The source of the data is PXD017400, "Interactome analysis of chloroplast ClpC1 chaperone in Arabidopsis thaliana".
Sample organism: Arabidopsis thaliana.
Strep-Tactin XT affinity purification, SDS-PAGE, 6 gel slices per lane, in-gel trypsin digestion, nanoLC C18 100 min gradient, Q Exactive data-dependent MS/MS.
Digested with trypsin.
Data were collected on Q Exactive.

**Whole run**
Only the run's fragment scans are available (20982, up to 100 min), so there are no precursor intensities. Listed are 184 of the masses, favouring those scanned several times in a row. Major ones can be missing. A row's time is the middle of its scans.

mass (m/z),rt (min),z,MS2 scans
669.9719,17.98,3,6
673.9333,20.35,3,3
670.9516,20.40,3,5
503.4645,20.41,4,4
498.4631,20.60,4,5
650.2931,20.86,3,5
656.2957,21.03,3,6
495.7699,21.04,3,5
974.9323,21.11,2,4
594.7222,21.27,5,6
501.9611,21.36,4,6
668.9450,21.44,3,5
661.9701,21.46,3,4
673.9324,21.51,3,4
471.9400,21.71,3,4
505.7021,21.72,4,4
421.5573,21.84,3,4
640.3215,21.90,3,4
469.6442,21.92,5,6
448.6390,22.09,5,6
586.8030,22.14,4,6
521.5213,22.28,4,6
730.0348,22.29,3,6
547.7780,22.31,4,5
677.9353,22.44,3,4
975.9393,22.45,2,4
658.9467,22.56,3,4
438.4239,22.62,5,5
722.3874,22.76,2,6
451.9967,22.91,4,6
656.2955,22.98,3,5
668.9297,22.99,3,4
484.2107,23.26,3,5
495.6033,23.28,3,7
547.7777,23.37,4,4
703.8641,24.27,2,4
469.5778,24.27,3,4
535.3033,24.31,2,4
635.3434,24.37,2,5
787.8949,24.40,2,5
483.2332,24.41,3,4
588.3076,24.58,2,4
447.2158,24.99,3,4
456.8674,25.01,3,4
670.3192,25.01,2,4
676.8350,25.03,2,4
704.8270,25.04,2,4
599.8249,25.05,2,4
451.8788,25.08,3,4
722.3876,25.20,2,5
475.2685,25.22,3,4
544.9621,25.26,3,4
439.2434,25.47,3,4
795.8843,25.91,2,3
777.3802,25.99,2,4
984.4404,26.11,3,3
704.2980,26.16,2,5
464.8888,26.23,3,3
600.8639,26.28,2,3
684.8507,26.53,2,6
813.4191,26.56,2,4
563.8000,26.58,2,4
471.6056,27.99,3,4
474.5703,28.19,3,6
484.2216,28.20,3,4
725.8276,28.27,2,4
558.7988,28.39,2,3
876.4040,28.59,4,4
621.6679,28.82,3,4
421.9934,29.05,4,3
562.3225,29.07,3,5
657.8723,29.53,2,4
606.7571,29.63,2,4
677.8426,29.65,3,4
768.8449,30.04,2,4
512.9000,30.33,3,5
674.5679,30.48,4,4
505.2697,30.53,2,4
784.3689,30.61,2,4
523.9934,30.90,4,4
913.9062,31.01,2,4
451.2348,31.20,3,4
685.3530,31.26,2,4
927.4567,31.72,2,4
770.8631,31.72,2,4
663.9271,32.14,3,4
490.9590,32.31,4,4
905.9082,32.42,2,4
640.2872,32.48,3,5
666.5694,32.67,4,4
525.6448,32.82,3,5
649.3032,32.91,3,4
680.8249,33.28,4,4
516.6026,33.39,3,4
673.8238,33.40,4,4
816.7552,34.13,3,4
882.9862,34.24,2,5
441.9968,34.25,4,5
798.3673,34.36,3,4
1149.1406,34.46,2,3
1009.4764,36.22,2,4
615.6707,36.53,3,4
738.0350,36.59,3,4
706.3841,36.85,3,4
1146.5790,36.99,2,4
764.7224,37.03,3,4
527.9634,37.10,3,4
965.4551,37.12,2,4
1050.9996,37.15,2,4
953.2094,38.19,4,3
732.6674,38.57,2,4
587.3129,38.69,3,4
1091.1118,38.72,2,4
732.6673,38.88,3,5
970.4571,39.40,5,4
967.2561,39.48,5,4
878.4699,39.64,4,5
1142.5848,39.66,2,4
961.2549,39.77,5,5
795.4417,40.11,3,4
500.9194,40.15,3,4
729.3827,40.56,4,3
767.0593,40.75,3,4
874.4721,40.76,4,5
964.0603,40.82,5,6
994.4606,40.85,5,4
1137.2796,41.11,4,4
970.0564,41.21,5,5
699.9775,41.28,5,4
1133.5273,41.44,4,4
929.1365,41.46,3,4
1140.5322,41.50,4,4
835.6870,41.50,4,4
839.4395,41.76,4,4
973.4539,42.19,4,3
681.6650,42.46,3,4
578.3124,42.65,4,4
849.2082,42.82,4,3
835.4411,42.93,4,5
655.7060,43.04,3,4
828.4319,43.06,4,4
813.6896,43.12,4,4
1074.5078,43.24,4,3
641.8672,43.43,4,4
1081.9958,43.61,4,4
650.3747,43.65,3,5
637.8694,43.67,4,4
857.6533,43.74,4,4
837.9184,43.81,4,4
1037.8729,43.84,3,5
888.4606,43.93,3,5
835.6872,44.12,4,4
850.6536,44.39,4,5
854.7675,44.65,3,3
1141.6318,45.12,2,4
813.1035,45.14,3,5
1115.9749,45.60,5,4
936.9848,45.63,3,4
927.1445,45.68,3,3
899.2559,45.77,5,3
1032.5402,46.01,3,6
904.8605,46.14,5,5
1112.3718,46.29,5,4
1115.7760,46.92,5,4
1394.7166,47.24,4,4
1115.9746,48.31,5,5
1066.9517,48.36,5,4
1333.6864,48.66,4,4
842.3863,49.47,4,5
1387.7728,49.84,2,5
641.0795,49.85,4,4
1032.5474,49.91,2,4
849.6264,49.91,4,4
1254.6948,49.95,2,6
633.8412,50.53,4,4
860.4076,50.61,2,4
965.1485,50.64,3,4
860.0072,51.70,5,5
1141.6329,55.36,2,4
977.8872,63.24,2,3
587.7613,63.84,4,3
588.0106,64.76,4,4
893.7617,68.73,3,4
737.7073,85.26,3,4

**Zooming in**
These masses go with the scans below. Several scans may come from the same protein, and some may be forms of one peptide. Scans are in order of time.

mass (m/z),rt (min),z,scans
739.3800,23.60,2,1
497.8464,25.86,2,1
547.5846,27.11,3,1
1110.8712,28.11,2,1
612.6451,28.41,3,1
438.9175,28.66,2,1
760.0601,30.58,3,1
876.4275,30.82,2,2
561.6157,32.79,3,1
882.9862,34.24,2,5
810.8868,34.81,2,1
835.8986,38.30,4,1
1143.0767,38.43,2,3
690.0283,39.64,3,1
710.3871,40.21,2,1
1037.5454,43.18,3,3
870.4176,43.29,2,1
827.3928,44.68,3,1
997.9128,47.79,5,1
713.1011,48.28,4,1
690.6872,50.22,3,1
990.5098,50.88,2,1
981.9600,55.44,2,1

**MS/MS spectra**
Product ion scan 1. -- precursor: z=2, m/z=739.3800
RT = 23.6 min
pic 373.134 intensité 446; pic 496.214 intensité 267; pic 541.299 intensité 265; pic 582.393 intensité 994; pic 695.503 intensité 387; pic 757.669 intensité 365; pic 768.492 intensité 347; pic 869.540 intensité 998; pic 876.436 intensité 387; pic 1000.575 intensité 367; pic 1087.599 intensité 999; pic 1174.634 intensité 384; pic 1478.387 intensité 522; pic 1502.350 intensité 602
Rank 1: DSTSSMTSVPKPLK
Confidence: highly likely, 90%
Other candidates: none in contention
Fragment ions: 582.393 y5, 768.492 y7, 869.540 y8, 1000.575 y9, 1087.599 y10, 1174.634 y11, 373.134 b4-H2O

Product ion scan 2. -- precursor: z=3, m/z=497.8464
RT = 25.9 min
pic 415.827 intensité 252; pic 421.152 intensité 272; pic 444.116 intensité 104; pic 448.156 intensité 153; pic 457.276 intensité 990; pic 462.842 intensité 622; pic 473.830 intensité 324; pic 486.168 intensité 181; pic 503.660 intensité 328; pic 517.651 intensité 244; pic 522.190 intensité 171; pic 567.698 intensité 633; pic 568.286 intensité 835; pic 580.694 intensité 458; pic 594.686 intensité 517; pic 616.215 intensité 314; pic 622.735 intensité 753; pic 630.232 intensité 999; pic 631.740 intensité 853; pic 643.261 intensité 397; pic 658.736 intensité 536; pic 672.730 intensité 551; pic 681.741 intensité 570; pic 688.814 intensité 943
Rank 1: no reliable match

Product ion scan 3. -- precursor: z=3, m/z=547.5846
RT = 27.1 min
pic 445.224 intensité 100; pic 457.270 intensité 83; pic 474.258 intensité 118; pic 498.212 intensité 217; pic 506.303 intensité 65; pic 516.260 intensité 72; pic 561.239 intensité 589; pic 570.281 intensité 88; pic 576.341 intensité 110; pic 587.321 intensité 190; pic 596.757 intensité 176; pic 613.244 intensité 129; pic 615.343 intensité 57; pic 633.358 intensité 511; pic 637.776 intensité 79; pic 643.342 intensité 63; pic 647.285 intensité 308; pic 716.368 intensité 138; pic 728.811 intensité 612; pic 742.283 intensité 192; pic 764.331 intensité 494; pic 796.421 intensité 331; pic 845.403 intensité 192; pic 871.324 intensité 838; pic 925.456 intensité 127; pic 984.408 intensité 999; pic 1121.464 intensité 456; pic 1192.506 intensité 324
Rank 1: LAYTAHLEEDYC(cam)R
Confidence: almost certain, 99%
Other candidates: none in contention
Fragment ions: 498.212 y3, 613.244 y4, 742.283 y5, 871.324 y6, 984.408 y7, 1121.464 y8, 561.239 y8 2+, 1192.506 y9, 596.757 y9 2+, 647.285 y10 2+, 728.811 y11 2+, 764.331 y12 2+

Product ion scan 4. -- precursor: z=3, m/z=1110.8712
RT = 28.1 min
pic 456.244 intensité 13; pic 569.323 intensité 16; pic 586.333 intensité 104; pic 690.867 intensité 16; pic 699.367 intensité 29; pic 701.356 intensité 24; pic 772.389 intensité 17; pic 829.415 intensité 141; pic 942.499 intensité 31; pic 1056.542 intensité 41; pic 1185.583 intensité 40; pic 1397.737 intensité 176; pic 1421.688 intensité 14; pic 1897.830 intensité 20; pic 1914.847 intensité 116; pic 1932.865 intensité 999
Rank 1: no reliable match

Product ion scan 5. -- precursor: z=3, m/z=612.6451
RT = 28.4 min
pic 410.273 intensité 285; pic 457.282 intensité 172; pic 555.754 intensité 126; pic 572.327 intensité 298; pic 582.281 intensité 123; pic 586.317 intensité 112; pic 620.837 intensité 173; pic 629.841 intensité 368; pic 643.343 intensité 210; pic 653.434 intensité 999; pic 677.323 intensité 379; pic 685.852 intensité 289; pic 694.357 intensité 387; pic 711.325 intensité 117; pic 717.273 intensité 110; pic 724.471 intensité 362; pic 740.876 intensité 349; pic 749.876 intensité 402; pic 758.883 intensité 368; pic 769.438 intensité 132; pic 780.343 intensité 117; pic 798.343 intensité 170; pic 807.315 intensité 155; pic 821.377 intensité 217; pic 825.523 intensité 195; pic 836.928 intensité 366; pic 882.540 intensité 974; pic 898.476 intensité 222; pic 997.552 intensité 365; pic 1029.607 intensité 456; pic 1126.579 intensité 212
Rank 1: YGVEEN(deam)NFGTAPLKAPK
Confidence: more likely than not, 70%
Other candidates: YGVEENN(deam)FGTAPLKAPK [less likely, 25%]
The site of the modification is ambiguous.
Fragment ions (first sequence): 653.434 y6, 724.471 y7, 825.523 y8, 882.540 y9, 1029.607 y10, 572.327 y11 2+, 629.841 y12 2+, 694.357 y13 2+, 758.883 y14 2+, 836.928 y16 2+, 807.315 b7, 620.837 y12-H2O 2+, 685.852 y13-NH3 2+, 749.876 y14-H2O 2+, 410.273 int APLK

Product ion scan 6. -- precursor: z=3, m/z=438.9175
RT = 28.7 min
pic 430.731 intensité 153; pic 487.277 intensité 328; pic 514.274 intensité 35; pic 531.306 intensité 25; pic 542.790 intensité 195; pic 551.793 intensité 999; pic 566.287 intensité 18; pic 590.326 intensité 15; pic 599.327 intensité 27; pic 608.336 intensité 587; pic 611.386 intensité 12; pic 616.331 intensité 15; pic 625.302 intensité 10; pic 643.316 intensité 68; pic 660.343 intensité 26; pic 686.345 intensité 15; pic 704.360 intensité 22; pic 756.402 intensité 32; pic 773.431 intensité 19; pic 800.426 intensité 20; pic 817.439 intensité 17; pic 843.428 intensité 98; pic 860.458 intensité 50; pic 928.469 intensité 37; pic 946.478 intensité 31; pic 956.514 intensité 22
Rank 1: VLERLNSDLQK
Confidence: almost certain, 99%
Other candidates: none in contention
Fragment ions: 704.360 y6, 817.439 y7, 487.277 y8 2+, 551.793 y9 2+, 608.336 y10 2+, 611.386 b5, 686.345 y6-H2O, 800.426 y7-NH3, 956.514 y8-NH3, 542.790 y9-H2O 2+, 599.327 y10-H2O 2+

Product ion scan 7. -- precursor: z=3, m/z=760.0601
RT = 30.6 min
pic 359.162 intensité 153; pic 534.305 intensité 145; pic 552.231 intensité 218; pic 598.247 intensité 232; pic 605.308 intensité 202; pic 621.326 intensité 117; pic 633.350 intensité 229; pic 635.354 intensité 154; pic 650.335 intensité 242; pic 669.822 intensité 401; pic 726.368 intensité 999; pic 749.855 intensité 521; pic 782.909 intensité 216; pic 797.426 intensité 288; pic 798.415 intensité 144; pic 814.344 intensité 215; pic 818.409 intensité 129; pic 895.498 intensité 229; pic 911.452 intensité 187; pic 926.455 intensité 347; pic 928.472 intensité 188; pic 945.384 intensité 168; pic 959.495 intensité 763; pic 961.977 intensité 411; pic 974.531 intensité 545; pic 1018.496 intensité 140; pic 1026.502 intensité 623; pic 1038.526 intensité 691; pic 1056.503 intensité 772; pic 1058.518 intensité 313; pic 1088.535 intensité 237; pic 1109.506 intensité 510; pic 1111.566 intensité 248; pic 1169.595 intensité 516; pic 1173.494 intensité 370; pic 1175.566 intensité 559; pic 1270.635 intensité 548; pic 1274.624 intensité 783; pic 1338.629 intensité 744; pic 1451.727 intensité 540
Rank 1: LIETGEAIIYSEPEKPVM(ox)SR
Confidence: almost certain, 99%
Other candidates: none in contention
Fragment ions: 605.308 y5, 959.495 y8, 1088.535 y9, 1175.566 y10, 1338.629 y11, 669.822 y11 2+, 1451.727 y12, 726.368 y12 2+, 782.909 y13 2+, 818.409 y14 2+, 911.452 y16 2+, 961.977 y17 2+, 1026.502 y18 2+, 895.498 y8-CH4SO, 1111.566 y10-CH4SO

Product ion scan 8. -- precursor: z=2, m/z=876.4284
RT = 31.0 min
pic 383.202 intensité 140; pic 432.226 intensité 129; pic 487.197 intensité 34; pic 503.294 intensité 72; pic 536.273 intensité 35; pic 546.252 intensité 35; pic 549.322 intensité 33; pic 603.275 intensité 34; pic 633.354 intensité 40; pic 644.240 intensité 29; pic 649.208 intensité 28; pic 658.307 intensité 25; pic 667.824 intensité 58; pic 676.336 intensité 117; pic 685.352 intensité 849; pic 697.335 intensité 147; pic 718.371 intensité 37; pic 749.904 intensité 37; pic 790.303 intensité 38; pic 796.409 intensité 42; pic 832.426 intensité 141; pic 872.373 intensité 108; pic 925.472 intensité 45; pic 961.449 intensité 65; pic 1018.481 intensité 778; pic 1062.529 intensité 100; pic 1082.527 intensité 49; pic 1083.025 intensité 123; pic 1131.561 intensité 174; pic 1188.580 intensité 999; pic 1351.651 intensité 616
Rank 1: EASLYGLGENSQAN(deam)GIK
Confidence: highly likely, 85%
Other candidates: something unlisted [less likely, 15%]
Fragment ions: 718.371 y7, 832.426 y8, 961.449 y9, 1018.481 y10, 1131.561 y11, 1188.580 y12, 1351.651 y13, 676.336 y13 2+, 667.824 y13-NH3 2+, 546.252 b5-H2O, 603.275 b6-H2O

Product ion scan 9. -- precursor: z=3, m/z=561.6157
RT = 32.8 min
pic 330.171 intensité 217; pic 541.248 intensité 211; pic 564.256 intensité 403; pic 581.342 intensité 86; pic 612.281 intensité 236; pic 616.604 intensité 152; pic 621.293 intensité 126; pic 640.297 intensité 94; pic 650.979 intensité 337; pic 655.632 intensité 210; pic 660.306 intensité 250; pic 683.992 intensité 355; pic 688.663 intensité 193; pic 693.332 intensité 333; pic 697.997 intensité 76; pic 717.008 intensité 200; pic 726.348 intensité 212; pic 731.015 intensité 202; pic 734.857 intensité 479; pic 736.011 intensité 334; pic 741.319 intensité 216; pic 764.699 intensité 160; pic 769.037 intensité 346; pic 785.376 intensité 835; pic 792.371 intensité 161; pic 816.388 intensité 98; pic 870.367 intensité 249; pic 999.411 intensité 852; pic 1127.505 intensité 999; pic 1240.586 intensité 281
Rank 1: ITDIIKEEEASFC(cam)K
Confidence: almost certain, 99%
Other candidates: none in contention
Fragment ions: 541.248 y4, 612.281 y5, 741.319 y6, 870.367 y7, 999.411 y8, 1127.505 y9, 564.256 y9 2+, 1240.586 y10, 734.857 y12 2+, 785.376 y13 2+, 330.171 b3, 726.348 y12-NH3 2+

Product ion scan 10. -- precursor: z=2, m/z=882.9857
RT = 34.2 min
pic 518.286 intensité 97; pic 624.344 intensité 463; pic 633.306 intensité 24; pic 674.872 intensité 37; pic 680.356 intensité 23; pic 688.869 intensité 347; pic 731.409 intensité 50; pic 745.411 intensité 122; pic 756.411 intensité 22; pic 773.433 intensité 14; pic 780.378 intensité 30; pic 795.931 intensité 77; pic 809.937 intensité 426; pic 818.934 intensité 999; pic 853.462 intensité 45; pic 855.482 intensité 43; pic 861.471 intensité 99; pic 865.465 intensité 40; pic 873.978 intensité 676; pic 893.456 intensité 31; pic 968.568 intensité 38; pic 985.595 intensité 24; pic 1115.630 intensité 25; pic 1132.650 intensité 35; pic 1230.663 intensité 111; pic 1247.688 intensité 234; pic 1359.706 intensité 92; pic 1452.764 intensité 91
Rank 1: RRPYTVVLFDEIEK
Confidence: highly likely, 85%
Other candidates: something unlisted [less likely, 15%]
Fragment ions: 518.286 y4, 633.306 y5, 780.378 y6, 893.456 y7, 1452.764 y12, 773.433 b6, 985.595 b8, 1132.650 b9, 1247.688 b10, 624.344 b10 2+, 688.869 b11 2+, 745.411 b12 2+, 809.937 b13 2+, 795.931 y13-H2O 2+, 756.411 b6-NH3, 855.482 b7-NH3, 968.568 b8-NH3, 1115.630 b9-NH3, 1230.663 b10-NH3, 1359.706 b11-NH3, 680.356 b11-NH3 2+, 873.978 prec-H2O 2+

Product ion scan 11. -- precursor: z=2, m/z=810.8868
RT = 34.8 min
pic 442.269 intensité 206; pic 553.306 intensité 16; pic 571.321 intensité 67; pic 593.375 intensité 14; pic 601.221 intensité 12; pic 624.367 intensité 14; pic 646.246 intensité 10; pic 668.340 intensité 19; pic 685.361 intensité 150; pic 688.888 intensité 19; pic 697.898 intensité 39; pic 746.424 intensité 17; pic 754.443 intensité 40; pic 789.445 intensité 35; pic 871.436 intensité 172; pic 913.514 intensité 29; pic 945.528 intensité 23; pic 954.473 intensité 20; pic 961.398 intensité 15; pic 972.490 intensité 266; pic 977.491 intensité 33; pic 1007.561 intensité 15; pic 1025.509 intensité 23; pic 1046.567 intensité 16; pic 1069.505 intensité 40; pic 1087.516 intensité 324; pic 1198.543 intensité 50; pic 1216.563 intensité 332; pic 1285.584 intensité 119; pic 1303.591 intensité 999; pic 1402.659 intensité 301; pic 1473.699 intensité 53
Rank 1: FAVSEDTWNEPLGR
Confidence: almost certain, 99%
Other candidates: none in contention
Fragment ions: 571.321 y5, 685.361 y6, 871.436 y7, 972.490 y8, 1087.516 y9, 1216.563 y10, 1303.591 y11, 1402.659 y12, 1473.699 y13, 553.306 y5-H2O, 668.340 y6-NH3, 954.473 y8-H2O, 1069.505 y9-H2O, 1198.543 y10-H2O, 1285.584 y11-H2O

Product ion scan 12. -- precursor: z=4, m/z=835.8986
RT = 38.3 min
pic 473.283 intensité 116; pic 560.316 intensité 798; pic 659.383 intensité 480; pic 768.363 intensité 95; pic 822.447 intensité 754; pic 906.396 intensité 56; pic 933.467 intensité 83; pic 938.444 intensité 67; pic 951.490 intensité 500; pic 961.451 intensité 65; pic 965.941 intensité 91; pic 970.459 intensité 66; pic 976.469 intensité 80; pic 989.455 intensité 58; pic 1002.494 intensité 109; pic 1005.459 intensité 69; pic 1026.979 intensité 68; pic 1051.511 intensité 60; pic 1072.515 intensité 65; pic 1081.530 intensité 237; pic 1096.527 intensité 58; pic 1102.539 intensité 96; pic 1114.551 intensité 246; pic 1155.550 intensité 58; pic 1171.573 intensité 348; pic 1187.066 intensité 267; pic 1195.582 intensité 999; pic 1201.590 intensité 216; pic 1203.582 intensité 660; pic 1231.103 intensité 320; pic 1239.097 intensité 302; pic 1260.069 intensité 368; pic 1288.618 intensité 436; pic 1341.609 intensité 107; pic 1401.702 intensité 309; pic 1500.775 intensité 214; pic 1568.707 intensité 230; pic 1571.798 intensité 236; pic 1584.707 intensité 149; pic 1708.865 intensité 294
Rank 1: GMVDSVFQAPM(ox)GTGTHHAVLSSYEYVSQGLR
Confidence: about even, 50%
Other candidates: GM(ox)VDSVFQAPMGTGTHHAVLSSYEYVSQGLR [about even, 45%]
The site of the modification is ambiguous.
Fragment ions (first sequence): 473.283 y4, 560.316 y5, 659.383 y6, 822.447 y7, 951.490 y8, 1114.551 y9, 1201.590 y10, 1288.618 y11, 1401.702 y12, 1500.775 y13, 1571.798 y14, 1708.865 y15, 1002.494 y18 2+, 1081.530 y20 2+, 1203.582 y22 2+, 1239.097 y23 2+, 1051.511 y29 3+, 1026.979 b20 2+, 1260.069 b24 2+, 1341.609 b25 2+, 1171.573 y22-CH4SO 2+, 1568.707 b16-CH4SO

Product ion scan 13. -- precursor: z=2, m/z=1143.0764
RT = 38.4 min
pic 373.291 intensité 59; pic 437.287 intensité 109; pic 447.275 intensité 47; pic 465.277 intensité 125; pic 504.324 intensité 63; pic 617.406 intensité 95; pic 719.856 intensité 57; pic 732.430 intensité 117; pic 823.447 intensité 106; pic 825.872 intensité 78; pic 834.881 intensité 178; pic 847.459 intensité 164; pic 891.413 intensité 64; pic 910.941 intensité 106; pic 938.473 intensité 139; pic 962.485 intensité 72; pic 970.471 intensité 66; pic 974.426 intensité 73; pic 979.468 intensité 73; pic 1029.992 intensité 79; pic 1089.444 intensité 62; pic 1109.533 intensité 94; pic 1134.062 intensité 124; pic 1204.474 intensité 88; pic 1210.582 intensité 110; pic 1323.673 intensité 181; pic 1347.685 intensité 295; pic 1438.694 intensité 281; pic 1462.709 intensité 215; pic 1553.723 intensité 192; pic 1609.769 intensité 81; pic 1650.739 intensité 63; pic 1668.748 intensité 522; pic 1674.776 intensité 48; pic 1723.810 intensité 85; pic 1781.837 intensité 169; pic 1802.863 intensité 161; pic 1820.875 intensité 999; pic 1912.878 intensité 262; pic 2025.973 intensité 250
Rank 1: VEESSMPVLHTLDIRDC(cam)RK
Confidence: about even, 60%
Other candidates: something unlisted [about even, 40%]
Fragment ions: 847.459 y6, 962.485 y7, 1109.533 b10, 1210.582 b11, 1323.673 b12, 1438.694 b13, 719.856 b13 2+, 1134.062 prec-H2O 2+
Probable second peptide in the scan: IITHPNFNGNTLDNDIMLIK, 2+, precursor 1142.09. Ions: 504.324 y4, 617.406 y5, 732.430 y6, 823.447 b7

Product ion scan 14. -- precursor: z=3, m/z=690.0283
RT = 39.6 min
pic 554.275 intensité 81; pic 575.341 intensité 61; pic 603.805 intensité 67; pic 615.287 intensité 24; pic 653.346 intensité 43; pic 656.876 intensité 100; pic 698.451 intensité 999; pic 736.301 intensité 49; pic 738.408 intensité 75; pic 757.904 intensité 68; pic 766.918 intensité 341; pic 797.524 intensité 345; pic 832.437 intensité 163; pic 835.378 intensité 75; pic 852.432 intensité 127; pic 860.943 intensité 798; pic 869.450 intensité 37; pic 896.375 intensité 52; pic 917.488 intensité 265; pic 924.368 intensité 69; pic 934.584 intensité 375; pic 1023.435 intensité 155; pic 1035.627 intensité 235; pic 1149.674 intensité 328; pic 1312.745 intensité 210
Rank 1: SFIGMGYYNTHVPTVILR
Confidence: almost certain, 99%
Other candidates: none in contention
Fragment ions: 698.451 y6, 797.524 y7, 934.584 y8, 1035.627 y9, 1149.674 y10, 575.341 y10 2+, 1312.745 y11, 656.876 y11 2+, 738.408 y12 2+, 766.918 y13 2+, 832.437 y14 2+, 860.943 y15 2+, 917.488 y16 2+, 757.904 y13-H2O 2+, 852.432 y15-NH3 2+

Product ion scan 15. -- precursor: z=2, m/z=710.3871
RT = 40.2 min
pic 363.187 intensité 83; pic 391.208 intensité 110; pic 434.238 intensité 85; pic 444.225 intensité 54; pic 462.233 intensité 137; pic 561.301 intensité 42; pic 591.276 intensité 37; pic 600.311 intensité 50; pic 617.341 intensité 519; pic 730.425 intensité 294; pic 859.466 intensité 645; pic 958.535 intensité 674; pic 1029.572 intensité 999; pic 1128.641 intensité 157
Rank 1: DKAFVPMLETIR
Confidence: about even, 60%
Other candidates: something unlisted [about even, 40%]
Fragment ions: 859.466 y7, 958.535 y8, 462.233 b4, 561.301 b5, 444.225 b4-H2O, 434.238 a4

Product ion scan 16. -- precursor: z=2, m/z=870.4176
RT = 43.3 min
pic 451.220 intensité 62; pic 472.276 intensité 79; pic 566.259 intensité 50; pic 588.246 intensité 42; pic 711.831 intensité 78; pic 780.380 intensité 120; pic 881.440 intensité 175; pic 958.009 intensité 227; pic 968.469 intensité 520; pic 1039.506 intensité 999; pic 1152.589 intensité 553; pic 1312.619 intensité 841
Rank 1: GELQC(cam)IASTTLDEFR
Confidence: almost certain, 99%
Other candidates: none in contention
Fragment ions: 566.259 y4, 881.440 y7, 968.469 y8, 1039.506 y9, 1152.589 y10, 1312.619 y11, 588.246 b5, 711.831 y12-H2O 2+

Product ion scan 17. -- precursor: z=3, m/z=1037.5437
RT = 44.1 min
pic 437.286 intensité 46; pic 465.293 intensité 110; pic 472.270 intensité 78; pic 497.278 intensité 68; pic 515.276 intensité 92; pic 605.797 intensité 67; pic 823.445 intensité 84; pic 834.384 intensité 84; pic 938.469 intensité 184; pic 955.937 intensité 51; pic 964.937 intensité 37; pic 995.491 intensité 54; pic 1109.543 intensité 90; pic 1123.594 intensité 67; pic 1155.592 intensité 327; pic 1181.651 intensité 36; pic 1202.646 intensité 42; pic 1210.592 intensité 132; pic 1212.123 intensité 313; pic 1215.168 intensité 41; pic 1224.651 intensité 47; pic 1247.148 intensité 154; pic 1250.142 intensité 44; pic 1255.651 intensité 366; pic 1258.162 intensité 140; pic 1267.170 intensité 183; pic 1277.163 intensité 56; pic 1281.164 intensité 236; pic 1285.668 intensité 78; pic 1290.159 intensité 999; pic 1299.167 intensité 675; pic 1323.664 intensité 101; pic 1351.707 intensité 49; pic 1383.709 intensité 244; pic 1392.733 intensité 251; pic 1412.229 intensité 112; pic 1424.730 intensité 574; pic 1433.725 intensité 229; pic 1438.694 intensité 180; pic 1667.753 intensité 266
Rank 1: none found

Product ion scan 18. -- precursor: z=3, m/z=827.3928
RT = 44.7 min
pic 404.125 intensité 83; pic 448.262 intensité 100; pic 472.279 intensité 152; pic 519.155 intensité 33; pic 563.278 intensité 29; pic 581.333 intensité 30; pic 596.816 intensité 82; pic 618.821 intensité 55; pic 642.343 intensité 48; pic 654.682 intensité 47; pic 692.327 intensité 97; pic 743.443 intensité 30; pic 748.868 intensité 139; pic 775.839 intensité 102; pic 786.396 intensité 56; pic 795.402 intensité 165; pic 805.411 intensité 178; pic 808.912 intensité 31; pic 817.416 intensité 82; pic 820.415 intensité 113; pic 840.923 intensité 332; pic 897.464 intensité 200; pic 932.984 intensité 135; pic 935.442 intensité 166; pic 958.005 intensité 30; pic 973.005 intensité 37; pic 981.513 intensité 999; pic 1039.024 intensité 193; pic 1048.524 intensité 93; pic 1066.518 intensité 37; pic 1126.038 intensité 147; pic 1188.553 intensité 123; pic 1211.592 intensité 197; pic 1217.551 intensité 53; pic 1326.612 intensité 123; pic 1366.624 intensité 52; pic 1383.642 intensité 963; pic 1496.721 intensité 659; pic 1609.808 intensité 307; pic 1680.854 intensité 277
Rank 1: NDC(pam)DPALALLGDYIDKEDSSVR
Confidence: highly likely, 90%
Other candidates: none in contention
Fragment ions: 563.278 y5, 692.327 y6, 820.415 y7, 935.442 y8, 1048.524 y9, 1211.592 y10, 1326.612 y11, 1383.642 y12, 1496.721 y13, 748.868 y13 2+, 1609.808 y14, 805.411 y14 2+, 1680.854 y15, 840.923 y15 2+, 897.464 y16 2+, 932.984 y17 2+, 981.513 y18 2+, 1039.024 y19 2+, 1126.038 y20 2+, 404.125 b3, 519.155 b4, 1366.624 y12-NH3, 973.005 y18-NH3 2+

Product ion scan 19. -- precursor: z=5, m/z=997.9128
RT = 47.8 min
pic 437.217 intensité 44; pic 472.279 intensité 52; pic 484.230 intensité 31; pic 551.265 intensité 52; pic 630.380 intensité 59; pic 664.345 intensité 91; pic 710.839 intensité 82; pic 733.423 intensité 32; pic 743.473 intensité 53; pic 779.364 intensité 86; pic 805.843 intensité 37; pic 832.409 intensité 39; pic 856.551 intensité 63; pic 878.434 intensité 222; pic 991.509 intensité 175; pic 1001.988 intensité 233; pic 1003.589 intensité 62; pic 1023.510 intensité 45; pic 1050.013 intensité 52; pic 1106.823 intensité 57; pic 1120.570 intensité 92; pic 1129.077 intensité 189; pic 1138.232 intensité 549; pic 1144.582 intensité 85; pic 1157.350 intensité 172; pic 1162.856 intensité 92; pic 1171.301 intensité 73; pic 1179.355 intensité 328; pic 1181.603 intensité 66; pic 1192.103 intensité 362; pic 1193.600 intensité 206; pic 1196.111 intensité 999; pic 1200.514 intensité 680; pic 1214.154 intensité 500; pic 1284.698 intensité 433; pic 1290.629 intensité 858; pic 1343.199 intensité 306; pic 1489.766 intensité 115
Rank 1: not identified

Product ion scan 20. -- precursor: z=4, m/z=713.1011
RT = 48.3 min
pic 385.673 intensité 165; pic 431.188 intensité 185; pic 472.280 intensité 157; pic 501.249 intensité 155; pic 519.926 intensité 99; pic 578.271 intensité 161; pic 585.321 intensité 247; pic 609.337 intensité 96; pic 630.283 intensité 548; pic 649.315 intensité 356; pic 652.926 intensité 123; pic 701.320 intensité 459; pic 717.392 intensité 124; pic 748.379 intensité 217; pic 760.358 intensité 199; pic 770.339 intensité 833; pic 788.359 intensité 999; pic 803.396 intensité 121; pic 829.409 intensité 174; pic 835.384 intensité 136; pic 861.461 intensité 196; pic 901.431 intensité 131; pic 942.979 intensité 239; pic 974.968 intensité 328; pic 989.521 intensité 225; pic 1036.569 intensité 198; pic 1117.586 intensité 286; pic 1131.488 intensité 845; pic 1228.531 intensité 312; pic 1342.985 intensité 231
Rank 1: RQSEEASIDDLM(ox)ELVQQIVAFHM(ox)K
Confidence: almost certain, 99%
Other candidates: none in contention
Fragment ions: 578.271 y4, 649.315 y5, 748.379 y6, 861.461 y7, 989.521 y8, 1117.586 y9, 803.396 y13 2+, 974.968 y16 2+, 501.249 b4, 630.283 b5, 701.320 b6, 788.359 b7, 901.431 b8, 1131.488 b10, 942.979 y16-CH4SO 2+, 770.339 b7-H2O, 385.673 b7-H2O 2+, 760.358 a7

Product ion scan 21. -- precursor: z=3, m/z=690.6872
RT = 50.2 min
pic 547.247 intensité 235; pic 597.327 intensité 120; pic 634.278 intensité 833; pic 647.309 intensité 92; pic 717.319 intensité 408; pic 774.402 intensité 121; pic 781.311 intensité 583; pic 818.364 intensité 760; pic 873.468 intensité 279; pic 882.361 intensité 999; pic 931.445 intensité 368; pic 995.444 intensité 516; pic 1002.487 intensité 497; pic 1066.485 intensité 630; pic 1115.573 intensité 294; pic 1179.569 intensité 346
Rank 1: YLSDILSVLALTM(ox)SADGER
Confidence: highly likely, 90%
Other candidates: none in contention
Fragment ions: 547.247 y5, 634.278 y6, 781.311 y7, 882.361 y8, 995.444 y9, 1066.485 y10, 1179.569 y11, 717.319 y7-CH4SO, 818.364 y8-CH4SO, 931.445 y9-CH4SO, 1002.487 y10-CH4SO, 1115.573 y11-CH4SO, 774.402 b7-H2O, 873.468 b8-H2O

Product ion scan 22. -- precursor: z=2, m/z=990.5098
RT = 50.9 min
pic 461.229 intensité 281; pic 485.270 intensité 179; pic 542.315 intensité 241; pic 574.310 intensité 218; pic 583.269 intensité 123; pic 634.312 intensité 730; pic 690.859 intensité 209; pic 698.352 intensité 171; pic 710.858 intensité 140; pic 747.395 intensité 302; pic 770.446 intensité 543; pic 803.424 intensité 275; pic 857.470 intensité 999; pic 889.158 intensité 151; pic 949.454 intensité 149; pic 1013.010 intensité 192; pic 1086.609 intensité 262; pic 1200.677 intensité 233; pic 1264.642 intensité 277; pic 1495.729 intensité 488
Rank 1: (pyro)-QFLLGSSFM(ox)ISPVLEQGK
Confidence: highly likely, 90%
Other candidates: none in contention
Fragment ions: 461.229 y4, 574.310 y5, 857.470 y8, 1264.642 y11, 1495.729 y14, 485.270 b4, 710.858 y13-H2O 2+

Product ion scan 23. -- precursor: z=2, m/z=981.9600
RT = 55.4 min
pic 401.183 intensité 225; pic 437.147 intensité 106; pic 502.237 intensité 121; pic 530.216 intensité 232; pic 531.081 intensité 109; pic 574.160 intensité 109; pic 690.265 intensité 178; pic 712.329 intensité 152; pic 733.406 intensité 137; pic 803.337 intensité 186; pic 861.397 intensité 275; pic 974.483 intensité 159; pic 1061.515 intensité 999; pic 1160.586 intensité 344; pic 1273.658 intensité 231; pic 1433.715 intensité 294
Rank 1: (pyro)-QAAFEC(cam)LVSIASTYYEK
Confidence: highly likely, 90%
Other candidates: none in contention
Fragment ions: 861.397 y7, 974.483 y8, 1061.515 y9, 1160.586 y10, 1273.658 y11, 1433.715 y12, 401.183 b4, 530.216 b5, 690.265 b6, 803.337 b7, 437.147 int FEC(cam), 502.237 int EC(cam)LV

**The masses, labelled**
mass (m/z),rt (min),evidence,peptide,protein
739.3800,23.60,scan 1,DSTSSMTSVPKPLK,RPN1B
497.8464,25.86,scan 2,unknown,-
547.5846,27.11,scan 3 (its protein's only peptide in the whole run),LAYTAHLEEDYC(cam)R,At3g02760 (rests on one peptide)
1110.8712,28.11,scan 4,unknown,-
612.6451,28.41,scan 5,YGVEEN(deam)NFGTAPLKAPK (site uncertain),SEC31B
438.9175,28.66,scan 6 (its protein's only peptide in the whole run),VLERLNSDLQK,NET1D (rests on one peptide)
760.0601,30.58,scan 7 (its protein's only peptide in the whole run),LIETGEAIIYSEPEKPVM(ox)SR,At1g09620 (rests on one peptide)
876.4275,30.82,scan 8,EASLYGLGENSQAN(deam)GIK,XYL1
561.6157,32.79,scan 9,ITDIIKEEEASFC(cam)K,ALATS
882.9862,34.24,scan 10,RRPYTVVLFDEIEK,CLPC1
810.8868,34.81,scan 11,FAVSEDTWNEPLGR,HSP90-7
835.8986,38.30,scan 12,GMVDSVFQAPM(ox)GTGTHHAVLSSYEYVSQGLR (site uncertain),RCA
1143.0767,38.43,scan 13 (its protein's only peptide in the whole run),VEESSMPVLHTLDIRDC(cam)RK (uncertain),"RDL6, if the peptide is right (rests on one peptide)"
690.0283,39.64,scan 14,SFIGMGYYNTHVPTVILR,GLDP1
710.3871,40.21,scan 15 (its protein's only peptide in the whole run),DKAFVPMLETIR (uncertain),"hypothetical protein (A0A7G2FB58), if the peptide is right (rests on one peptide)"
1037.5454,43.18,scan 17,unknown,-
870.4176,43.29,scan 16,GELQC(cam)IASTTLDEFR,CLPD
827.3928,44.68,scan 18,NDC(pam)DPALALLGDYIDKEDSSVR,RPN1A
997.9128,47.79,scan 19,unknown,-
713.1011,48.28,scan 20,RQSEEASIDDLM(ox)ELVQQIVAFHM(ox)K,RPN1A
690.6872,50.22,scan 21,YLSDILSVLALTM(ox)SADGER,RPN1A
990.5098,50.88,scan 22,(pyro)-QFLLGSSFM(ox)ISPVLEQGK,XYL1
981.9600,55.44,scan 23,(pyro)-QAAFEC(cam)LVSIASTYYEK,KPNB1

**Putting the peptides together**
- Scans 8 and 22: 2 peptides of Alpha-xylosidase 1 (XYL1, Q9S7Y7). These scans cover residues 174-190 and 689-706 of its 915 residues.
- Scans 18, 20 and 21: 3 peptides of 26S proteasome non-ATPase regulatory subunit 2 homolog A (RPN1A, Q9SIV2). These scans cover residues 115-133, 169-192 and 462-483 of its 891 residues.